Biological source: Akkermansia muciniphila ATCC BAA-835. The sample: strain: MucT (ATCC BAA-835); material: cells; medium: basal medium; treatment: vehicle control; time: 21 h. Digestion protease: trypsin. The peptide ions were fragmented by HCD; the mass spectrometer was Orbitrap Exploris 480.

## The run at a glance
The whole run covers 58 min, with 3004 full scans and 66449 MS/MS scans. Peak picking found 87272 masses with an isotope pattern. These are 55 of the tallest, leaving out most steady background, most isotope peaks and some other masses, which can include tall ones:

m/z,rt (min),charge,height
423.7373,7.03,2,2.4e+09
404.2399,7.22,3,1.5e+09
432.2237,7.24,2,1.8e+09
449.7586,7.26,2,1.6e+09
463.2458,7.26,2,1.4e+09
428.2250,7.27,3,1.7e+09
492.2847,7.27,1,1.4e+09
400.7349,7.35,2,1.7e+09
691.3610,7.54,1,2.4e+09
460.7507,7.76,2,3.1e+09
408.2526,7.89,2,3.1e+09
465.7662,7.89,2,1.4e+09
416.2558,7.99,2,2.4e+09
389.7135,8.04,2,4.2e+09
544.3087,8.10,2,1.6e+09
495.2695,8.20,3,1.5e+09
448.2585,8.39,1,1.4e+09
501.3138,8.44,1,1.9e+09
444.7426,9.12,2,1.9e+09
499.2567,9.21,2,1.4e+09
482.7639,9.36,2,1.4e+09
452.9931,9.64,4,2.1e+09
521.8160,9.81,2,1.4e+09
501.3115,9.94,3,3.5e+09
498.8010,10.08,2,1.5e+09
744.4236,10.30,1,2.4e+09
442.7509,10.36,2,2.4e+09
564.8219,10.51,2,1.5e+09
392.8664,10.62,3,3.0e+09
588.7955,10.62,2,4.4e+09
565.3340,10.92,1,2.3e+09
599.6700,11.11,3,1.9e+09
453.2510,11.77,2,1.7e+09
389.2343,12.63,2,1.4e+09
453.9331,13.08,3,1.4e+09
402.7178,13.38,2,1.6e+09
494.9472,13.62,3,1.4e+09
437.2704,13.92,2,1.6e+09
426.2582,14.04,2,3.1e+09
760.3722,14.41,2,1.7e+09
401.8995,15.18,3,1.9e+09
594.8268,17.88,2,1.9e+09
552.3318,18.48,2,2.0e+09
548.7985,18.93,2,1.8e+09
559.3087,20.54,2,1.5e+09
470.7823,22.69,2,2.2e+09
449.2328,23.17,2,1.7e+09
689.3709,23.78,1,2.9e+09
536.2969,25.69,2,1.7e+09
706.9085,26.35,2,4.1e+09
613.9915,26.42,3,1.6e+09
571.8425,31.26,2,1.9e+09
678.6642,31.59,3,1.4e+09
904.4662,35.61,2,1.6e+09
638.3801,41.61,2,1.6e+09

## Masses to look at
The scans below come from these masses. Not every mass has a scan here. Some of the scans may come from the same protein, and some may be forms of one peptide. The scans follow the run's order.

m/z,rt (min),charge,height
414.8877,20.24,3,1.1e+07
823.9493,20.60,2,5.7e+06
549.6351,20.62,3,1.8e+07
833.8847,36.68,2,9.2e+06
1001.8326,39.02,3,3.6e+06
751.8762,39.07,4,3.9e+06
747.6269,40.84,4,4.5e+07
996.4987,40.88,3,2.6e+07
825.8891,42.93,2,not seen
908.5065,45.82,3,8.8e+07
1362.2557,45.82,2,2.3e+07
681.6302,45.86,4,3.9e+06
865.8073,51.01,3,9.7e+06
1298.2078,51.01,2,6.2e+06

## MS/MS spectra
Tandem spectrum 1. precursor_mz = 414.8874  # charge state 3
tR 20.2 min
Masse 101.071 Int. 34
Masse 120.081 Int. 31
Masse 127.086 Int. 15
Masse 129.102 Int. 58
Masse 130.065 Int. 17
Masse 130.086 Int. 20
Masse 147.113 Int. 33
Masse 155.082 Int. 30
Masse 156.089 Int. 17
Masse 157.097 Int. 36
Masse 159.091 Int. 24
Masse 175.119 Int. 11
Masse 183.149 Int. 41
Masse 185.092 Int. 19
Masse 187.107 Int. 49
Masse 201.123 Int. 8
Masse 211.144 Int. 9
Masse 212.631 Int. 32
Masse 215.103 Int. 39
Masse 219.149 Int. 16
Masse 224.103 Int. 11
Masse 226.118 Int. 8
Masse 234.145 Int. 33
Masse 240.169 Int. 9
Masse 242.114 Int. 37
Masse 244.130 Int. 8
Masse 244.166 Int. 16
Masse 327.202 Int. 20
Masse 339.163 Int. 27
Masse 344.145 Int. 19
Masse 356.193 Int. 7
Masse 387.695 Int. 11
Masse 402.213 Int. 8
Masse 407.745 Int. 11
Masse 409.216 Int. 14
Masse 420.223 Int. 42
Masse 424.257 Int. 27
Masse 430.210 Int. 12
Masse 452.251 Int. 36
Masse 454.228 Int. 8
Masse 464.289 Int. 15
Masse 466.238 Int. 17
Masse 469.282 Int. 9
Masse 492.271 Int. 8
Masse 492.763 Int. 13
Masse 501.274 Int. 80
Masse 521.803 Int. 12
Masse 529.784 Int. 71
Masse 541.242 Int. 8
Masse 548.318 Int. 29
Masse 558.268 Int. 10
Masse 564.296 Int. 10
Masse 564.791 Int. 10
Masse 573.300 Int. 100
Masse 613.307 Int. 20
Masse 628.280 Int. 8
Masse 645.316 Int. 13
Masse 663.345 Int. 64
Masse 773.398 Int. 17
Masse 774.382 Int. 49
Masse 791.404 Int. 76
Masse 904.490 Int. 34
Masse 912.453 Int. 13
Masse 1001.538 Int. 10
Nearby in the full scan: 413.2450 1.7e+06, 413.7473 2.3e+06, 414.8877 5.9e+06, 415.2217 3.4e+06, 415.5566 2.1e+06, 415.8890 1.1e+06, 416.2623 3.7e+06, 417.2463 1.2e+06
Explained peaks: 147.11 (y_1), 234.15 (y_2), 420.22 (y_3), 548.32 (y_4), 663.35 (y_5), 791.40 (y_6), 904.49 (y_7), 1001.54 (y_8), 501.27 (y_8^2), 529.78 (y_9^2), 573.30 (y_10^2), 185.09 (b_2), 242.11 (b_3), 339.16 (b_4), 452.25 (b_5), 129.10 (y_1-H2O), 130.09 (y_1-NH3), 402.21 (y_3-H2O), 773.40 (y_6-H2O), 774.38 (y_6-NH3), 387.70 (y_6-NH3^2), 492.27 (y_8-H2O^2), 492.76 (y_8-NH3^2), 564.30 (y_10-H2O^2), 564.79 (y_10-NH3^2), 224.10 (b_3-H2O), 157.10 (a_2), 424.26 (a_5), 409.22 (precursor-NH3^3), 127.09 (int GP-CO), 155.08 (int GP), 183.15 (int PI-CO), 211.14 (int PI), 244.13 (int DK), 430.21 (int DKW), 454.23 (int PIQD), 558.27 (int QDKW), 101.07 (imm(Q)), 159.09 (imm(W))
Proposed peptide: PSGPIQDKWSK
P(correct): 99%
Source protein: succinate dehydrogenase (Amuc_0985, B2UQS9)

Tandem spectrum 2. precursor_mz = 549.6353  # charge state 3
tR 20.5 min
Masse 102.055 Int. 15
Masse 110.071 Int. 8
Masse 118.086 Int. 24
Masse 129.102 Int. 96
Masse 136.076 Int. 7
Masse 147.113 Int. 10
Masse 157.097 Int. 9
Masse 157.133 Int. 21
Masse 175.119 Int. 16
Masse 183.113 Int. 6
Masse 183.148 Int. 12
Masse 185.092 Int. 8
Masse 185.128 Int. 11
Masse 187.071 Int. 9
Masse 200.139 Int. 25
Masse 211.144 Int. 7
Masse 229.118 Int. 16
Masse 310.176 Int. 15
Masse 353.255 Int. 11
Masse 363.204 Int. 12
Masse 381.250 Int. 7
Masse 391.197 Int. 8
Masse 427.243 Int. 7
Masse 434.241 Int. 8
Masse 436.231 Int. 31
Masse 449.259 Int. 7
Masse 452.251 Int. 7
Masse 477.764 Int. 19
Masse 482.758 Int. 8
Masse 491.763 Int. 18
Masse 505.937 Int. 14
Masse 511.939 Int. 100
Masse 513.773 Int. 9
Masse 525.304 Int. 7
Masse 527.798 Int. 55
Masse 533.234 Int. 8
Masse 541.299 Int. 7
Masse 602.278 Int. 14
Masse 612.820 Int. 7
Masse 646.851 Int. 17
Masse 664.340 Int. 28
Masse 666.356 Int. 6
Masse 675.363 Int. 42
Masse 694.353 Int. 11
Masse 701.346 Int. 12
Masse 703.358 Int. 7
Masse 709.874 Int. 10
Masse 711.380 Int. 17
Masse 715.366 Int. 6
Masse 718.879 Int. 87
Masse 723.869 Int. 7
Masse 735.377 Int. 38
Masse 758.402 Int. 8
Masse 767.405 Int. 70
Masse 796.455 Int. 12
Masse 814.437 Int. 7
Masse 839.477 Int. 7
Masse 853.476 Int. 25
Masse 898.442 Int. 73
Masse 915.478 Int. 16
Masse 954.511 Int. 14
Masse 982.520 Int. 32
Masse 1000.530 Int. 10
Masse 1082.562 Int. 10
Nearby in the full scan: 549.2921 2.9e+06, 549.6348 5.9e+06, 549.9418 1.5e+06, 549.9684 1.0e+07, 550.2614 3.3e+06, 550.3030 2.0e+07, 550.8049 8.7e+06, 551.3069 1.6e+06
Explained peaks: 147.11 (y_1), 310.18 (y_2), 525.30 (y_4), 711.38 (y_5), 839.48 (y_6), 954.51 (y_7), 1082.56 (y_8), 646.85 (y_10^2), 675.36 (y_11^2), 718.88 (y_12^2), 767.41 (y_13^2), 511.94 (y_13^3), 211.14 (b_2), 452.25 (b_5), 129.10 (y_1-H2O), 694.35 (y_5-NH3), 666.36 (y_11-H2O^2), 709.87 (y_12-H2O^2), 758.40 (y_13-H2O^2), 434.24 (b_5-H2O), 183.15 (a_2), 136.08 (imm(Y))
Proposed peptide: IPSGPIQDKWSKYK
P(correct): 99%
Source protein: succinate dehydrogenase (Amuc_0985, B2UQS9)

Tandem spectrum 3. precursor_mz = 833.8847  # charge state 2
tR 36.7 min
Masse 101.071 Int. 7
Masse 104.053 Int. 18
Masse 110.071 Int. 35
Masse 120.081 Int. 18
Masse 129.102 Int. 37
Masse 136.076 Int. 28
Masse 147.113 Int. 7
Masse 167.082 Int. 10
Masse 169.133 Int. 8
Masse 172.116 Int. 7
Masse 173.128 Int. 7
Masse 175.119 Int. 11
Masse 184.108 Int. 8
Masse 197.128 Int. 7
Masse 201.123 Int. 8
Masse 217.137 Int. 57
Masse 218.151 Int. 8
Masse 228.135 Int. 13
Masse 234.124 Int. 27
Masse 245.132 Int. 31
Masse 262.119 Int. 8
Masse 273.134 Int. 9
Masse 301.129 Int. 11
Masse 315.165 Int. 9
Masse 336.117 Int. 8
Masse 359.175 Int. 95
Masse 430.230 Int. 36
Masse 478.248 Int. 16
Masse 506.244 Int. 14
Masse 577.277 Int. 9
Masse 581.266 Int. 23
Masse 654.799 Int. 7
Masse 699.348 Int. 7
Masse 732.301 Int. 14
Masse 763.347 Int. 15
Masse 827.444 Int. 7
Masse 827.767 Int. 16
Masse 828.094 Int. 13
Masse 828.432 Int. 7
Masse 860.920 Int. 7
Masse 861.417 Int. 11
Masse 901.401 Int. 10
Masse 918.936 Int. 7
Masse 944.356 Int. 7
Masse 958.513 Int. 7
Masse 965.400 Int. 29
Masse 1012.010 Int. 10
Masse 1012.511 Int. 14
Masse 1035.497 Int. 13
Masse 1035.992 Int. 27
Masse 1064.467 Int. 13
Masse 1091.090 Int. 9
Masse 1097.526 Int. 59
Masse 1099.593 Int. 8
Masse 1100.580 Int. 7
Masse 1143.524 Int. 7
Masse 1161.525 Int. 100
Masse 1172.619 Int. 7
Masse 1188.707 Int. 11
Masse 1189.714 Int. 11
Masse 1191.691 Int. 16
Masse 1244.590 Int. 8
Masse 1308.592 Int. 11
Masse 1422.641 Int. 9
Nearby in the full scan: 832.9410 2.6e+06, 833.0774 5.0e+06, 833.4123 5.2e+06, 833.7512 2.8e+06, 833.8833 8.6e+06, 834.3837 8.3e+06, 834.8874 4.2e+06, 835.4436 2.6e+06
Explained peaks: 147.11 (y_1), 218.15 (y_2), 430.23 (y_4), 763.35 (y_6), 965.40 (y_8), 1064.47 (y_9), 1161.53 (y_10), 581.27 (y_10^2), 1308.59 (y_11), 654.80 (y_11^2), 1422.64 (y_12), 245.13 (b_2), 359.18 (b_3), 506.24 (b_4), 129.10 (y_1-H2O), 201.12 (y_2-NH3), 315.17 (y_3-H2O), 699.35 (y_6-CH4SO), 901.40 (y_8-CH4SO), 1097.53 (y_10-CH4SO), 1143.52 (y_10-H2O), 1244.59 (y_11-CH4SO), 217.14 (a_2), 478.25 (a_4), 169.13 (int PV-CO), 197.13 (int PV), 228.14 (int IN), 234.12 (int NF-CO), 262.12 (int NF), 732.30 (int PVSDWM(+15.99)), 104.05 (imm(M)), 120.08 (imm(F))
Proposed peptide: MINFPVSDWM(+15.99)PDAK
P(correct): 98%
Source protein: succinate dehydrogenase (Amuc_0985, B2UQS9)

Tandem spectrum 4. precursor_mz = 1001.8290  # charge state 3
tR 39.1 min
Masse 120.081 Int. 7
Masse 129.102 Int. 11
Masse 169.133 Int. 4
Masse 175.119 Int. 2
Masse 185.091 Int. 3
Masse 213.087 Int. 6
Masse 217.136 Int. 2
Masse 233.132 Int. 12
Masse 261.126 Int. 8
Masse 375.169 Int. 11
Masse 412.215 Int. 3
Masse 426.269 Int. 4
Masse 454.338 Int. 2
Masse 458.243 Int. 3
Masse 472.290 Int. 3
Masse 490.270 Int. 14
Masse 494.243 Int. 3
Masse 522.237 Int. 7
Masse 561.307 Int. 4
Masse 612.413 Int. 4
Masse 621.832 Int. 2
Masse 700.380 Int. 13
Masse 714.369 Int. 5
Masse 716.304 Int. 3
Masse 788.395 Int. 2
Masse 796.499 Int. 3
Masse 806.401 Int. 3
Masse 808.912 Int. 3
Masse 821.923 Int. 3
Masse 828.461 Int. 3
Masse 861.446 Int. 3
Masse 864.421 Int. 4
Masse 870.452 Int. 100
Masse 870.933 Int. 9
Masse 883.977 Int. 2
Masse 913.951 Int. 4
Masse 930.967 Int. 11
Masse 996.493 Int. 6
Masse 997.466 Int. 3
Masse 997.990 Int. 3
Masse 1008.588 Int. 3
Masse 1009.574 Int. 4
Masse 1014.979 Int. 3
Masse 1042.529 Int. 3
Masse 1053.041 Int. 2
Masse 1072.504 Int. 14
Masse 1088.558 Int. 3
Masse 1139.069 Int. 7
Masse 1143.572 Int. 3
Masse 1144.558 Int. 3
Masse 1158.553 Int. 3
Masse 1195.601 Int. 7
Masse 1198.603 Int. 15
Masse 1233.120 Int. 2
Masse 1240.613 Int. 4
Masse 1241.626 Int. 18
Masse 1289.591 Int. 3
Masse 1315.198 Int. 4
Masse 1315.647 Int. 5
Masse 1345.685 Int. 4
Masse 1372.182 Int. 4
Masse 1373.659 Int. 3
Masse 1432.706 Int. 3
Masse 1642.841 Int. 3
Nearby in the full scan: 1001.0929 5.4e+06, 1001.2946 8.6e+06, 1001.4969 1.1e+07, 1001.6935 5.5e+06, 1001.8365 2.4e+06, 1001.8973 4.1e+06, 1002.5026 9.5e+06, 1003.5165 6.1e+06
Explained peaks: 621.83 (y_11^2), 883.98 (y_16^2), 1042.53 (y_18^2), 1143.57 (y_20^2), 1241.63 (y_22^2), 1372.18 (y_24^2), 261.13 (b_2), 375.17 (b_3), 522.24 (b_4), 129.10 (y_1-H2O), 1233.12 (y_22-NH3^2), 458.24 (b_4-CH4SO), 233.13 (a_2), 494.24 (a_4), 120.08 (imm(F))
Proposed peptide: M(+15.99)INFPVSDWMPDAKIPSGPIQDKWSK
P(correct): 90%
Source protein: succinate dehydrogenase (Amuc_0985, B2UQS9)

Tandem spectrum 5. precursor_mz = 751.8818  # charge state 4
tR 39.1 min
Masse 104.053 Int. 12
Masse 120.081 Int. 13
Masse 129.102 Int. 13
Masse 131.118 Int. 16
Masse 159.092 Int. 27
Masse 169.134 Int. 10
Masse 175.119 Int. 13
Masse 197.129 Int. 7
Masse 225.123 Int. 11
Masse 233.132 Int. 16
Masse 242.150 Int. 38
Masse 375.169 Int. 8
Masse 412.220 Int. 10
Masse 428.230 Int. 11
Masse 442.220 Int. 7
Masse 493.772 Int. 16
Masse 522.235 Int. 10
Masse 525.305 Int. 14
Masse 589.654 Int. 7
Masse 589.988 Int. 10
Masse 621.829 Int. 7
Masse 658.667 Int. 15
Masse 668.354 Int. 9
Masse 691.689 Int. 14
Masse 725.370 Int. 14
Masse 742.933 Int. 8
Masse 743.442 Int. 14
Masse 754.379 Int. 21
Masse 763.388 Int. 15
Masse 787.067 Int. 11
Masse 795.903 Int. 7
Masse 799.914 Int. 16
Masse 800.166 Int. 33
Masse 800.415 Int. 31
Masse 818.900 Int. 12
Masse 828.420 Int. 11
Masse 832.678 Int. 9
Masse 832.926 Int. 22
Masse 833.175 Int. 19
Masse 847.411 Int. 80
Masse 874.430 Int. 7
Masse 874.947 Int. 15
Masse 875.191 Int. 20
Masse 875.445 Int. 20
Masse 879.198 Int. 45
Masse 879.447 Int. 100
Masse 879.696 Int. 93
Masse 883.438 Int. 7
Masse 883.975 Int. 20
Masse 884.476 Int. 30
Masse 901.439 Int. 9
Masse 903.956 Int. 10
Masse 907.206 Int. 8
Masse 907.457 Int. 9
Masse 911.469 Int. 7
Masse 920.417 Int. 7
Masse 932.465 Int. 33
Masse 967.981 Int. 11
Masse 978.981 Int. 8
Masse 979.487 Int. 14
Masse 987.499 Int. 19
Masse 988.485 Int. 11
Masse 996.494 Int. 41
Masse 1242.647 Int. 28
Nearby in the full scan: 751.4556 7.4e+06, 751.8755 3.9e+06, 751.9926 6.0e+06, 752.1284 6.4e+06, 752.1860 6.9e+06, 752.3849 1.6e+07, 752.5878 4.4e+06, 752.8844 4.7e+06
Explained peaks: 1242.65 (y_11), 621.83 (y_11^2), 883.98 (y_16^2), 589.65 (y_16^3), 375.17 (b_3), 522.24 (b_4), 920.42 (b_8), 129.10 (y_1-H2O), 197.13 (b_2-CH4SO), 233.13 (a_2), 104.05 (imm(M)), 120.08 (imm(F)), 159.09 (imm(W)), 589.99 (y_16^3 isotope), 884.48 (y_16^2 isotope)
Proposed peptide: M(+15.99)INFPVSDWMPDAKIPSGPIQDKWSK with an M+1 precursor
P(correct): 45%
Source protein: succinate dehydrogenase (Amuc_0985, B2UQS9), if the peptide is right

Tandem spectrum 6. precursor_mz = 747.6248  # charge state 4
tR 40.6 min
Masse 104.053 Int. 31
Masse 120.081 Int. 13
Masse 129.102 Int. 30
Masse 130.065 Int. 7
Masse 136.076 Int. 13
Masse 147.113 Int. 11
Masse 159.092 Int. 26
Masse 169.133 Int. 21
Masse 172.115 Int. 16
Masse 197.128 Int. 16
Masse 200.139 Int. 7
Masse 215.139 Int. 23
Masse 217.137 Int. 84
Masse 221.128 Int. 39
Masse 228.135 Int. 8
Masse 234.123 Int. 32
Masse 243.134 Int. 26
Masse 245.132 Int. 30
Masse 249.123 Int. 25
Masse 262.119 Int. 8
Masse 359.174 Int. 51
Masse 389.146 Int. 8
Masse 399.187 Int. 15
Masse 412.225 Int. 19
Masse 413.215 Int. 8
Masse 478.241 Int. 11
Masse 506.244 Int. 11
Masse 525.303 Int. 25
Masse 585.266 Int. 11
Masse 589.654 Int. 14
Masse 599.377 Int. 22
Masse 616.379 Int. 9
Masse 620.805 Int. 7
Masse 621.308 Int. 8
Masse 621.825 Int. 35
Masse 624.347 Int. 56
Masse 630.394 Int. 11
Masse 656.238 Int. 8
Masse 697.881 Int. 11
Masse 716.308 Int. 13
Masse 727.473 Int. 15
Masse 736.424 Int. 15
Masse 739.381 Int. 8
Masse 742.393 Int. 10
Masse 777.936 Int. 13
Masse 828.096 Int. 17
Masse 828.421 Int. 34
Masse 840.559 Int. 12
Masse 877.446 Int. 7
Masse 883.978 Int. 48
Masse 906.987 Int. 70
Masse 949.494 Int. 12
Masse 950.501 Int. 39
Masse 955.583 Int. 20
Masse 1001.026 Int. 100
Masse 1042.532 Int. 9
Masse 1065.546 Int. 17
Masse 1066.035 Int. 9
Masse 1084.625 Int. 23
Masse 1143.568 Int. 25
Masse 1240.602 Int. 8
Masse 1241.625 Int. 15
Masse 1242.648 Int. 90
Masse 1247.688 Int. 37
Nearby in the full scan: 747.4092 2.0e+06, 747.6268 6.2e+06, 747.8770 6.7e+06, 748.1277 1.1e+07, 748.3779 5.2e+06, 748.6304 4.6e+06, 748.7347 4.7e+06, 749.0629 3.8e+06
Compared with scan 4, the neutral mass is about 16.00 Da lighter. The peaks in common include that scan's y_11^2, y_16^2, y_18^2, y_20^2 and y_22^2. Moved by the same mass: scan 4's b_2 to 245.13, b_3 to 359.17, b_4 to 506.24.
Explained peaks: 147.11 (y_1), 1242.65 (y_11), 621.83 (y_11^2), 777.94 (y_14^2), 883.98 (y_16^2), 589.65 (y_16^3), 949.49 (y_17^2), 1042.53 (y_18^2), 1143.57 (y_20^2), 1241.63 (y_22^2), 245.13 (b_2), 359.17 (b_3), 506.24 (b_4), 129.10 (y_1-H2O), 217.14 (a_2), 389.15 (int SDW), 399.19 (int PVSD), 525.30 (int PDAKI), 585.27 (int PVSDW), 716.31 (int PVSDWM), 104.05 (imm(M)), 120.08 (imm(F)), 159.09 (imm(W))
Proposed peptide: MINFPVSDWMPDAKIPSGPIQDKWSK
P(correct): 90%
Source protein: succinate dehydrogenase (Amuc_0985, B2UQS9)

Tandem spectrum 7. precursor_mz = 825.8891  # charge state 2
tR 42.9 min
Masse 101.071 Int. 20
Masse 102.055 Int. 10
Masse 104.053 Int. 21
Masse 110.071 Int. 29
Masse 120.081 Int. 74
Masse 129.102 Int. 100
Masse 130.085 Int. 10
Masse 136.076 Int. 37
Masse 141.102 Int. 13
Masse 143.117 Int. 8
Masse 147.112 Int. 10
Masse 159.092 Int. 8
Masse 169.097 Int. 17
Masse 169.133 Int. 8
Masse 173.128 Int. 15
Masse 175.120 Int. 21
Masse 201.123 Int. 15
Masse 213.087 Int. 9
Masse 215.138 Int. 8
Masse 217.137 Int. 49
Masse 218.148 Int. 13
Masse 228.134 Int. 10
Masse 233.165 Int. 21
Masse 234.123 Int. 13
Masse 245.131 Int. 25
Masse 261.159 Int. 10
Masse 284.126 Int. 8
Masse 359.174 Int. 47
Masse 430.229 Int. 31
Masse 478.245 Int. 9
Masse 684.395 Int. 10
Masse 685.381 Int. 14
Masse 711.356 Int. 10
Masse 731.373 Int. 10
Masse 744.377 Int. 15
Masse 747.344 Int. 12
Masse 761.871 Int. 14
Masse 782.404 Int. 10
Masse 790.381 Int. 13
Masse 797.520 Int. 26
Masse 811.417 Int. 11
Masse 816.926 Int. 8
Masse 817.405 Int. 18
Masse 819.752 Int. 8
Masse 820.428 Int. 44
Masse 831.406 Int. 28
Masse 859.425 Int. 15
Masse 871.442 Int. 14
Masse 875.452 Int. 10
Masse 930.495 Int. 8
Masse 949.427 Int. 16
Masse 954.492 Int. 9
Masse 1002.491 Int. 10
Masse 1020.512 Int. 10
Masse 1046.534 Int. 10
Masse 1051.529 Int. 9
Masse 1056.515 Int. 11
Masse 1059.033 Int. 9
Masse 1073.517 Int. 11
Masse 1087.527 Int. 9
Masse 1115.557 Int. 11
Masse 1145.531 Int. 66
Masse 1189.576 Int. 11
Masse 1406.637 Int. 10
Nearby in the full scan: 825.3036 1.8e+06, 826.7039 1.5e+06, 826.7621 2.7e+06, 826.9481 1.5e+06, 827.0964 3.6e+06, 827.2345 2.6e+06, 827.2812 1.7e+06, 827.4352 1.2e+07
Against scan 3, the neutral mass is about 15.99 Da lighter. Shared peaks include that scan's b_2, b_3, y_1, y_2 and y_4. Shifted by that mass: scan 3's y_6 to 747.34, y_10 to 1145.53, y_12 to 1406.64.
Explained peaks: 147.11 (y_1), 218.15 (y_2), 430.23 (y_4), 747.34 (y_6), 1145.53 (y_10), 1406.64 (y_12), 245.13 (b_2), 359.17 (b_3), 129.10 (y_1-H2O), 130.09 (y_1-NH3), 201.12 (y_2-NH3), 217.14 (a_2), 284.13 (int PDA), 104.05 (imm(M)), 120.08 (imm(F)), 159.09 (imm(W))
Proposed peptide: MINFPVSDWMPDAK
P(correct): 99%
Source protein: succinate dehydrogenase (Amuc_0985, B2UQS9)

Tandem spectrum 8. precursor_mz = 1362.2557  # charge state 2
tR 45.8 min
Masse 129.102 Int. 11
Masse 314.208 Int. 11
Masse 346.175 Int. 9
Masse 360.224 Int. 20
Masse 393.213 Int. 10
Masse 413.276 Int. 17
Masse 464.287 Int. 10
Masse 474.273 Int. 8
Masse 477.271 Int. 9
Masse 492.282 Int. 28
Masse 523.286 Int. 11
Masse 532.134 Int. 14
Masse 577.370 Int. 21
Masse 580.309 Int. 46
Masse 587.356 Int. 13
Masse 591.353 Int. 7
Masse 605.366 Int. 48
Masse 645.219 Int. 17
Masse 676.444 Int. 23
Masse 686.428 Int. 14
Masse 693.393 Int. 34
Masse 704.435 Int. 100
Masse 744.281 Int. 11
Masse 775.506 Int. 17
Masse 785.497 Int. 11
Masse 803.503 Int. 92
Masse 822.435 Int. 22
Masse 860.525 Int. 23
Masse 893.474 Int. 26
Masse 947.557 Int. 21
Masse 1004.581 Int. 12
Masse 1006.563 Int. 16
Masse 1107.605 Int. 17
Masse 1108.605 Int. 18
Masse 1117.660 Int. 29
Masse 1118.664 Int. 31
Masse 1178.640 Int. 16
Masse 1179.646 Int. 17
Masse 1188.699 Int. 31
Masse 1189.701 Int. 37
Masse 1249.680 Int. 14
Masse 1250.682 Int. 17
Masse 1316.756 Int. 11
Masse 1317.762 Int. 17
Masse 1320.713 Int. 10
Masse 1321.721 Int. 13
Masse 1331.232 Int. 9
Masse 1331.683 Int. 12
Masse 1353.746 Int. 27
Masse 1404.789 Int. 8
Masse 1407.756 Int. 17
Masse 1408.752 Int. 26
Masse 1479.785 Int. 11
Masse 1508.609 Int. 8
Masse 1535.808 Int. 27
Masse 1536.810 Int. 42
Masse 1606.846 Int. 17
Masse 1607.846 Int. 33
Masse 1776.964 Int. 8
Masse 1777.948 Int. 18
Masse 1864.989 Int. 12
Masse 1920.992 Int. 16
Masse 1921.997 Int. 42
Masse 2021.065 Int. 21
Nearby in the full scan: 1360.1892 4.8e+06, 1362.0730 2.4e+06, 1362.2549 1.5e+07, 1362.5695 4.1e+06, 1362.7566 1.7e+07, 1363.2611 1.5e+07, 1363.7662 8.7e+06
Explained peaks: 360.22 (y_3), 523.29 (y_4), 580.31 (y_5), 693.39 (y_6), 822.44 (y_7), 893.47 (y_8), 1006.56 (y_9), 1107.61 (y_10), 1178.64 (y_11), 1249.68 (y_12), 1320.71 (y_13), 1407.76 (y_14), 1535.81 (y_16), 1606.85 (y_17), 1776.96 (y_19), 1920.99 (y_21), 393.21 (b_3), 492.28 (b_4), 605.37 (b_5), 704.44 (b_6), 803.50 (b_7), 860.53 (b_8), 947.56 (b_9), 1004.58 (b_10), 1117.66 (b_11), 1188.70 (b_12), 1316.76 (b_14), 129.10 (y_1-H2O), 474.27 (b_4-H2O), 587.36 (b_5-H2O), 686.43 (b_6-H2O), 785.50 (b_7-H2O), 464.29 (a_4), 577.37 (a_5), 676.44 (a_6), 775.51 (a_7), 1353.75 (precursor-NH3^2), 314.21 (int TVL), 413.28 (int TVLV), 477.27 (int YTVL), 1108.61 (y_10 isotope), 1118.66 (b_11 isotope), 1179.65 (y_11 isotope), 1189.70 (b_12 isotope), 1250.68 (y_12 isotope), 1317.76 (b_14 isotope), 1321.72 (y_13 isotope), 1408.75 (y_14 isotope), 1536.81 (y_16 isotope), 1607.85 (y_17 isotope)
Proposed peptide: KYTVLVVGSGLAGASAAATLAELGYNVK
P(correct): 99%
Source protein: succinate dehydrogenase (Amuc_0985, B2UQS9)

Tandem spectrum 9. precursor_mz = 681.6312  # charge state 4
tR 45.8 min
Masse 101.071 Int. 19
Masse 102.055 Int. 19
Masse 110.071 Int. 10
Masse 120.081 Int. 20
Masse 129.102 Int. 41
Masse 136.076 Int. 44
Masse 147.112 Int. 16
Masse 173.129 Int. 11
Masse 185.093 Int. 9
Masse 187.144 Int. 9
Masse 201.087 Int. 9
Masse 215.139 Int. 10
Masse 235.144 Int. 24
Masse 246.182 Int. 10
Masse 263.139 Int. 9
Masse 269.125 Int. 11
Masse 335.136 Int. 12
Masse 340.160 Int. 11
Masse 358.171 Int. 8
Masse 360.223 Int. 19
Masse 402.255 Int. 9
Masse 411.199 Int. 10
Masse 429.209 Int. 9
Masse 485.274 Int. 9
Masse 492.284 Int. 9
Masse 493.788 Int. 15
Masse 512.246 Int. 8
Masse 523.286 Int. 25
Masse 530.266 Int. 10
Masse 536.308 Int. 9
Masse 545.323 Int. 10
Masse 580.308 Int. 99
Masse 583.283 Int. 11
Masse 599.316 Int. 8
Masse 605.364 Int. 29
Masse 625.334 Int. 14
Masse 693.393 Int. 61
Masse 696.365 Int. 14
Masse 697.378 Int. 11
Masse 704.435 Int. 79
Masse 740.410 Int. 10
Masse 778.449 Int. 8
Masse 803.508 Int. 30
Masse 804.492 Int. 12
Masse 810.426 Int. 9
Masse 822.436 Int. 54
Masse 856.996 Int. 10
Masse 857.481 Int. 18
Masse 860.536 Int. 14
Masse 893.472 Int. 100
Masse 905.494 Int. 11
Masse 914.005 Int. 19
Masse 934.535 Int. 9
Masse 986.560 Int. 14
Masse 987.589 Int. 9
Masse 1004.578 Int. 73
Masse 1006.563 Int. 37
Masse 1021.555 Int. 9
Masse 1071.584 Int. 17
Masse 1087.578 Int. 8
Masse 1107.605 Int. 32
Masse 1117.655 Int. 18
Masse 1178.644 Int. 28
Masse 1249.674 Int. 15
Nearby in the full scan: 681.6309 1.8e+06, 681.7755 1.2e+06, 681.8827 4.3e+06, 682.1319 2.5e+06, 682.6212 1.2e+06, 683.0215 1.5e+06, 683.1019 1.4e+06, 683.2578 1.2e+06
The same neutral mass as scan 8, at another charge and at about the same time. Recurring here: scan 8's y_5, y_6, y_7, y_8, y_9, y_10, y_11 and y_12.
Explained peaks: 147.11 (y_1), 246.18 (y_2), 360.22 (y_3), 523.29 (y_4), 580.31 (y_5), 693.39 (y_6), 822.44 (y_7), 893.47 (y_8), 1006.56 (y_9), 1107.61 (y_10), 1178.64 (y_11), 1249.67 (y_12), 625.33 (y_12^2), 492.28 (b_4), 605.36 (b_5), 704.44 (b_6), 803.51 (b_7), 402.26 (b_7^2), 860.54 (b_8), 1004.58 (b_10), 1117.66 (b_11), 129.10 (y_1-H2O), 986.56 (b_10-H2O), 493.79 (b_10-H2O^2), 187.14 (int TL-CO), 201.09 (int AE), 215.14 (int TL), 335.14 (int GYN), 102.06 (imm(E)), 136.08 (imm(Y))
Proposed peptide: KYTVLVVGSGLAGASAAATLAELGYNVK
P(correct): 99%
Source protein: succinate dehydrogenase (Amuc_0985, B2UQS9)

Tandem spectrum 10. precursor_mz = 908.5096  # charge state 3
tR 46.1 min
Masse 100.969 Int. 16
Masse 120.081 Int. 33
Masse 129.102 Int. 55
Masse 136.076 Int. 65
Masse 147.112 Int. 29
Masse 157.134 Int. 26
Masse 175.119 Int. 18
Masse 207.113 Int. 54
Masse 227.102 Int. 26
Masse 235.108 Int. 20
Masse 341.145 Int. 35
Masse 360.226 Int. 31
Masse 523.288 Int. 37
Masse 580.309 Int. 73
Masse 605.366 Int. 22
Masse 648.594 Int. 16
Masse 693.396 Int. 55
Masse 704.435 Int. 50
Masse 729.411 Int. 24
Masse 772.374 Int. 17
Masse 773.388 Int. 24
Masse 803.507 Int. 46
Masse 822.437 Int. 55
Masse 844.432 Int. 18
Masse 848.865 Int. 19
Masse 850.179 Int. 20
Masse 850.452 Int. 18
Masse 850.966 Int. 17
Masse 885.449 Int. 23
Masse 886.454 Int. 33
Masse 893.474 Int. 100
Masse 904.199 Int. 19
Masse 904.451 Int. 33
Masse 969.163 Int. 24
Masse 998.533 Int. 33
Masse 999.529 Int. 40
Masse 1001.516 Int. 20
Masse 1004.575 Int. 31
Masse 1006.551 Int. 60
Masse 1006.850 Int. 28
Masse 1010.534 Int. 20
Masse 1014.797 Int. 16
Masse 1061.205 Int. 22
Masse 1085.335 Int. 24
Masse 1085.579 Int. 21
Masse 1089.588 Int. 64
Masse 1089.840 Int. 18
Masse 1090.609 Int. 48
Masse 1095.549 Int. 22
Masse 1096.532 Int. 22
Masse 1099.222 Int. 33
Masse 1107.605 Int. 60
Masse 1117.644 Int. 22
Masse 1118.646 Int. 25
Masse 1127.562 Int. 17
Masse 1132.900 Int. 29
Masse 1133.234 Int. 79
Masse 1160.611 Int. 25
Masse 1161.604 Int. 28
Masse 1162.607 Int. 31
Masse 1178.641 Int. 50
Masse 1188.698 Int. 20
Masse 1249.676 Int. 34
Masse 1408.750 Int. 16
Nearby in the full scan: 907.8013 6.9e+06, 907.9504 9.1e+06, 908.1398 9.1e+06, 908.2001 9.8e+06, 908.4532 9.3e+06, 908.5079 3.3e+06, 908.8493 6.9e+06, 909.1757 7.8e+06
The same neutral mass as scan 8, in a different charge state and at about the same time. Recurring here: that scan's y_5, y_6, y_7, y_8, y_9, y_10, y_11 and y_12.
Explained peaks: 147.11 (y_1), 360.23 (y_3), 523.29 (y_4), 580.31 (y_5), 693.40 (y_6), 822.44 (y_7), 893.47 (y_8), 1006.55 (y_9), 1107.61 (y_10), 1178.64 (y_11), 1249.68 (y_12), 1010.53 (y_22^2), 605.37 (b_5), 704.44 (b_6), 803.51 (b_7), 1004.58 (b_10), 1188.70 (b_12), 129.10 (y_1-H2O), 1089.59 (y_10-H2O), 1161.60 (y_11-NH3), 729.41 (b_16-NH3^2), 850.97 (b_19-NH3^2), 136.08 (imm(Y)), 1162.61 (y_11-NH3 isotope)
Proposed peptide: KYTVLVVGSGLAGASAAATLAELGYNVK
P(correct): 99%
Source protein: succinate dehydrogenase (Amuc_0985, B2UQS9)

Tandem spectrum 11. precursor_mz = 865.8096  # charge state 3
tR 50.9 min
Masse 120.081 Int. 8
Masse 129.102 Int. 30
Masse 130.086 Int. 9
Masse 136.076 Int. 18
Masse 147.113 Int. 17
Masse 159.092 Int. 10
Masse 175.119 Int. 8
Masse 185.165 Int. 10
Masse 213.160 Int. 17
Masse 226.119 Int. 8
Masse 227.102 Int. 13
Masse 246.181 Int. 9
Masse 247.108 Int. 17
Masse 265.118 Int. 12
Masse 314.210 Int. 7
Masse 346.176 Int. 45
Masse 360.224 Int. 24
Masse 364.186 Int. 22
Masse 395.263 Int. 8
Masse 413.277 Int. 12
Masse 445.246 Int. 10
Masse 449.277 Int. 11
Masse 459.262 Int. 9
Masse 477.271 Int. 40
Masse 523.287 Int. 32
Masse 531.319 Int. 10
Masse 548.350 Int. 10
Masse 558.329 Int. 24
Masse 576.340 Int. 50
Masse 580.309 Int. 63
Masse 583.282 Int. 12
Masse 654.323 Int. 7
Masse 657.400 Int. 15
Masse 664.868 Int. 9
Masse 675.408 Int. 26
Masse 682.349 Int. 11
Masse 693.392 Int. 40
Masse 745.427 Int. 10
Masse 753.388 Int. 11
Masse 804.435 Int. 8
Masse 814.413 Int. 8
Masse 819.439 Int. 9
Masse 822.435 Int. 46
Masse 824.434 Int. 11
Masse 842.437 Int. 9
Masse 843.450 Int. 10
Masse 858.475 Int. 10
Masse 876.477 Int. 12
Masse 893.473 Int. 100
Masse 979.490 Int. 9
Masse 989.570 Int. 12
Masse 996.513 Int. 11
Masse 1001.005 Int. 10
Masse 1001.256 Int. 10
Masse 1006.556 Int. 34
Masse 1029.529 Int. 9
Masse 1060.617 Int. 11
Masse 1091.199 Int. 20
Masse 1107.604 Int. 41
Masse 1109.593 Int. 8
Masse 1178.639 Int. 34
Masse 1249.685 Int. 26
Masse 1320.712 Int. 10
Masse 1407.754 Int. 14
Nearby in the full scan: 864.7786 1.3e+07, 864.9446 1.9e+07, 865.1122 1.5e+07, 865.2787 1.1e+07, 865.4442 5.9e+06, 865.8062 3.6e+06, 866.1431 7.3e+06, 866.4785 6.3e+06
Relative to scan 9, the neutral mass is about 128.09 Da lighter. The peaks in common include that scan's y_5, y_6, y_7, y_8, y_9, y_10, y_11 and y_12. Moved by the same mass: that scan's b_4 to 364.19 (b_3 here), b_5 to 477.27 (b_4 here), b_6 to 576.34 (b_5 here), b_7 to 675.41 (b_6 here), b_10 to 876.48 (b_9 here).
Explained peaks: 147.11 (y_1), 246.18 (y_2), 360.22 (y_3), 523.29 (y_4), 580.31 (y_5), 693.39 (y_6), 822.44 (y_7), 893.47 (y_8), 1006.56 (y_9), 1107.60 (y_10), 1178.64 (y_11), 1249.69 (y_12), 1320.71 (y_13), 1407.75 (y_14), 265.12 (b_2), 364.19 (b_3), 477.27 (b_4), 576.34 (b_5), 675.41 (b_6), 876.48 (b_9), 989.57 (b_10), 129.10 (y_1-H2O), 130.09 (y_1-NH3), 247.11 (b_2-H2O), 346.18 (b_3-H2O), 459.26 (b_4-H2O), 558.33 (b_5-H2O), 657.40 (b_6-H2O), 858.48 (b_9-H2O), 449.28 (a_4), 185.17 (int VL-CO), 213.16 (int VL), 314.21 (int TVL), 413.28 (int TVLV), 136.08 (imm(Y))
Proposed peptide: YTVLVVGSGLAGASAAATLAELGYNVK
P(correct): 99%
Source protein: succinate dehydrogenase (Amuc_0985, B2UQS9)

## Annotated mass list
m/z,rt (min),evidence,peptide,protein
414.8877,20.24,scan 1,PSGPIQDKWSK,succinate dehydrogenase (B2UQS9)
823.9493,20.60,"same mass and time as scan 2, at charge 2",IPSGPIQDKWSKYK,succinate dehydrogenase (B2UQS9)
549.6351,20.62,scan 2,IPSGPIQDKWSKYK,succinate dehydrogenase (B2UQS9)
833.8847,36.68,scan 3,MINFPVSDWM(+15.99)PDAK,succinate dehydrogenase (B2UQS9)
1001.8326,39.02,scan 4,M(+15.99)INFPVSDWMPDAKIPSGPIQDKWSK,succinate dehydrogenase (B2UQS9)
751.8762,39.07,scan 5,M(+15.99)INFPVSDWMPDAKIPSGPIQDKWSK with an M+1 precursor (only a guess),"succinate dehydrogenase (B2UQS9), if the peptide is right"
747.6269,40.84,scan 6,MINFPVSDWMPDAKIPSGPIQDKWSK,succinate dehydrogenase (B2UQS9)
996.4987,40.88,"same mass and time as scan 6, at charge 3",MINFPVSDWMPDAKIPSGPIQDKWSK,succinate dehydrogenase (B2UQS9)
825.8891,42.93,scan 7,MINFPVSDWMPDAK,succinate dehydrogenase (B2UQS9)
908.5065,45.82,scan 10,KYTVLVVGSGLAGASAAATLAELGYNVK,succinate dehydrogenase (B2UQS9)
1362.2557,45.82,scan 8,KYTVLVVGSGLAGASAAATLAELGYNVK,succinate dehydrogenase (B2UQS9)
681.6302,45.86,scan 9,KYTVLVVGSGLAGASAAATLAELGYNVK,succinate dehydrogenase (B2UQS9)
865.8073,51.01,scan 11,YTVLVVGSGLAGASAAATLAELGYNVK,succinate dehydrogenase (B2UQS9)
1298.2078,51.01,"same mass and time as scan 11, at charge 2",YTVLVVGSGLAGASAAATLAELGYNVK,succinate dehydrogenase (B2UQS9)

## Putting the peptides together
- Scans 1, 2, 3, 4, 6, 7, 8, 9, 10 and 11: 6 peptides of succinate dehydrogenase (Amuc_0985, B2UQS9). These scans cover residues 1-28 and 41-68 of its 652 residues. Scan 5 may belong here too.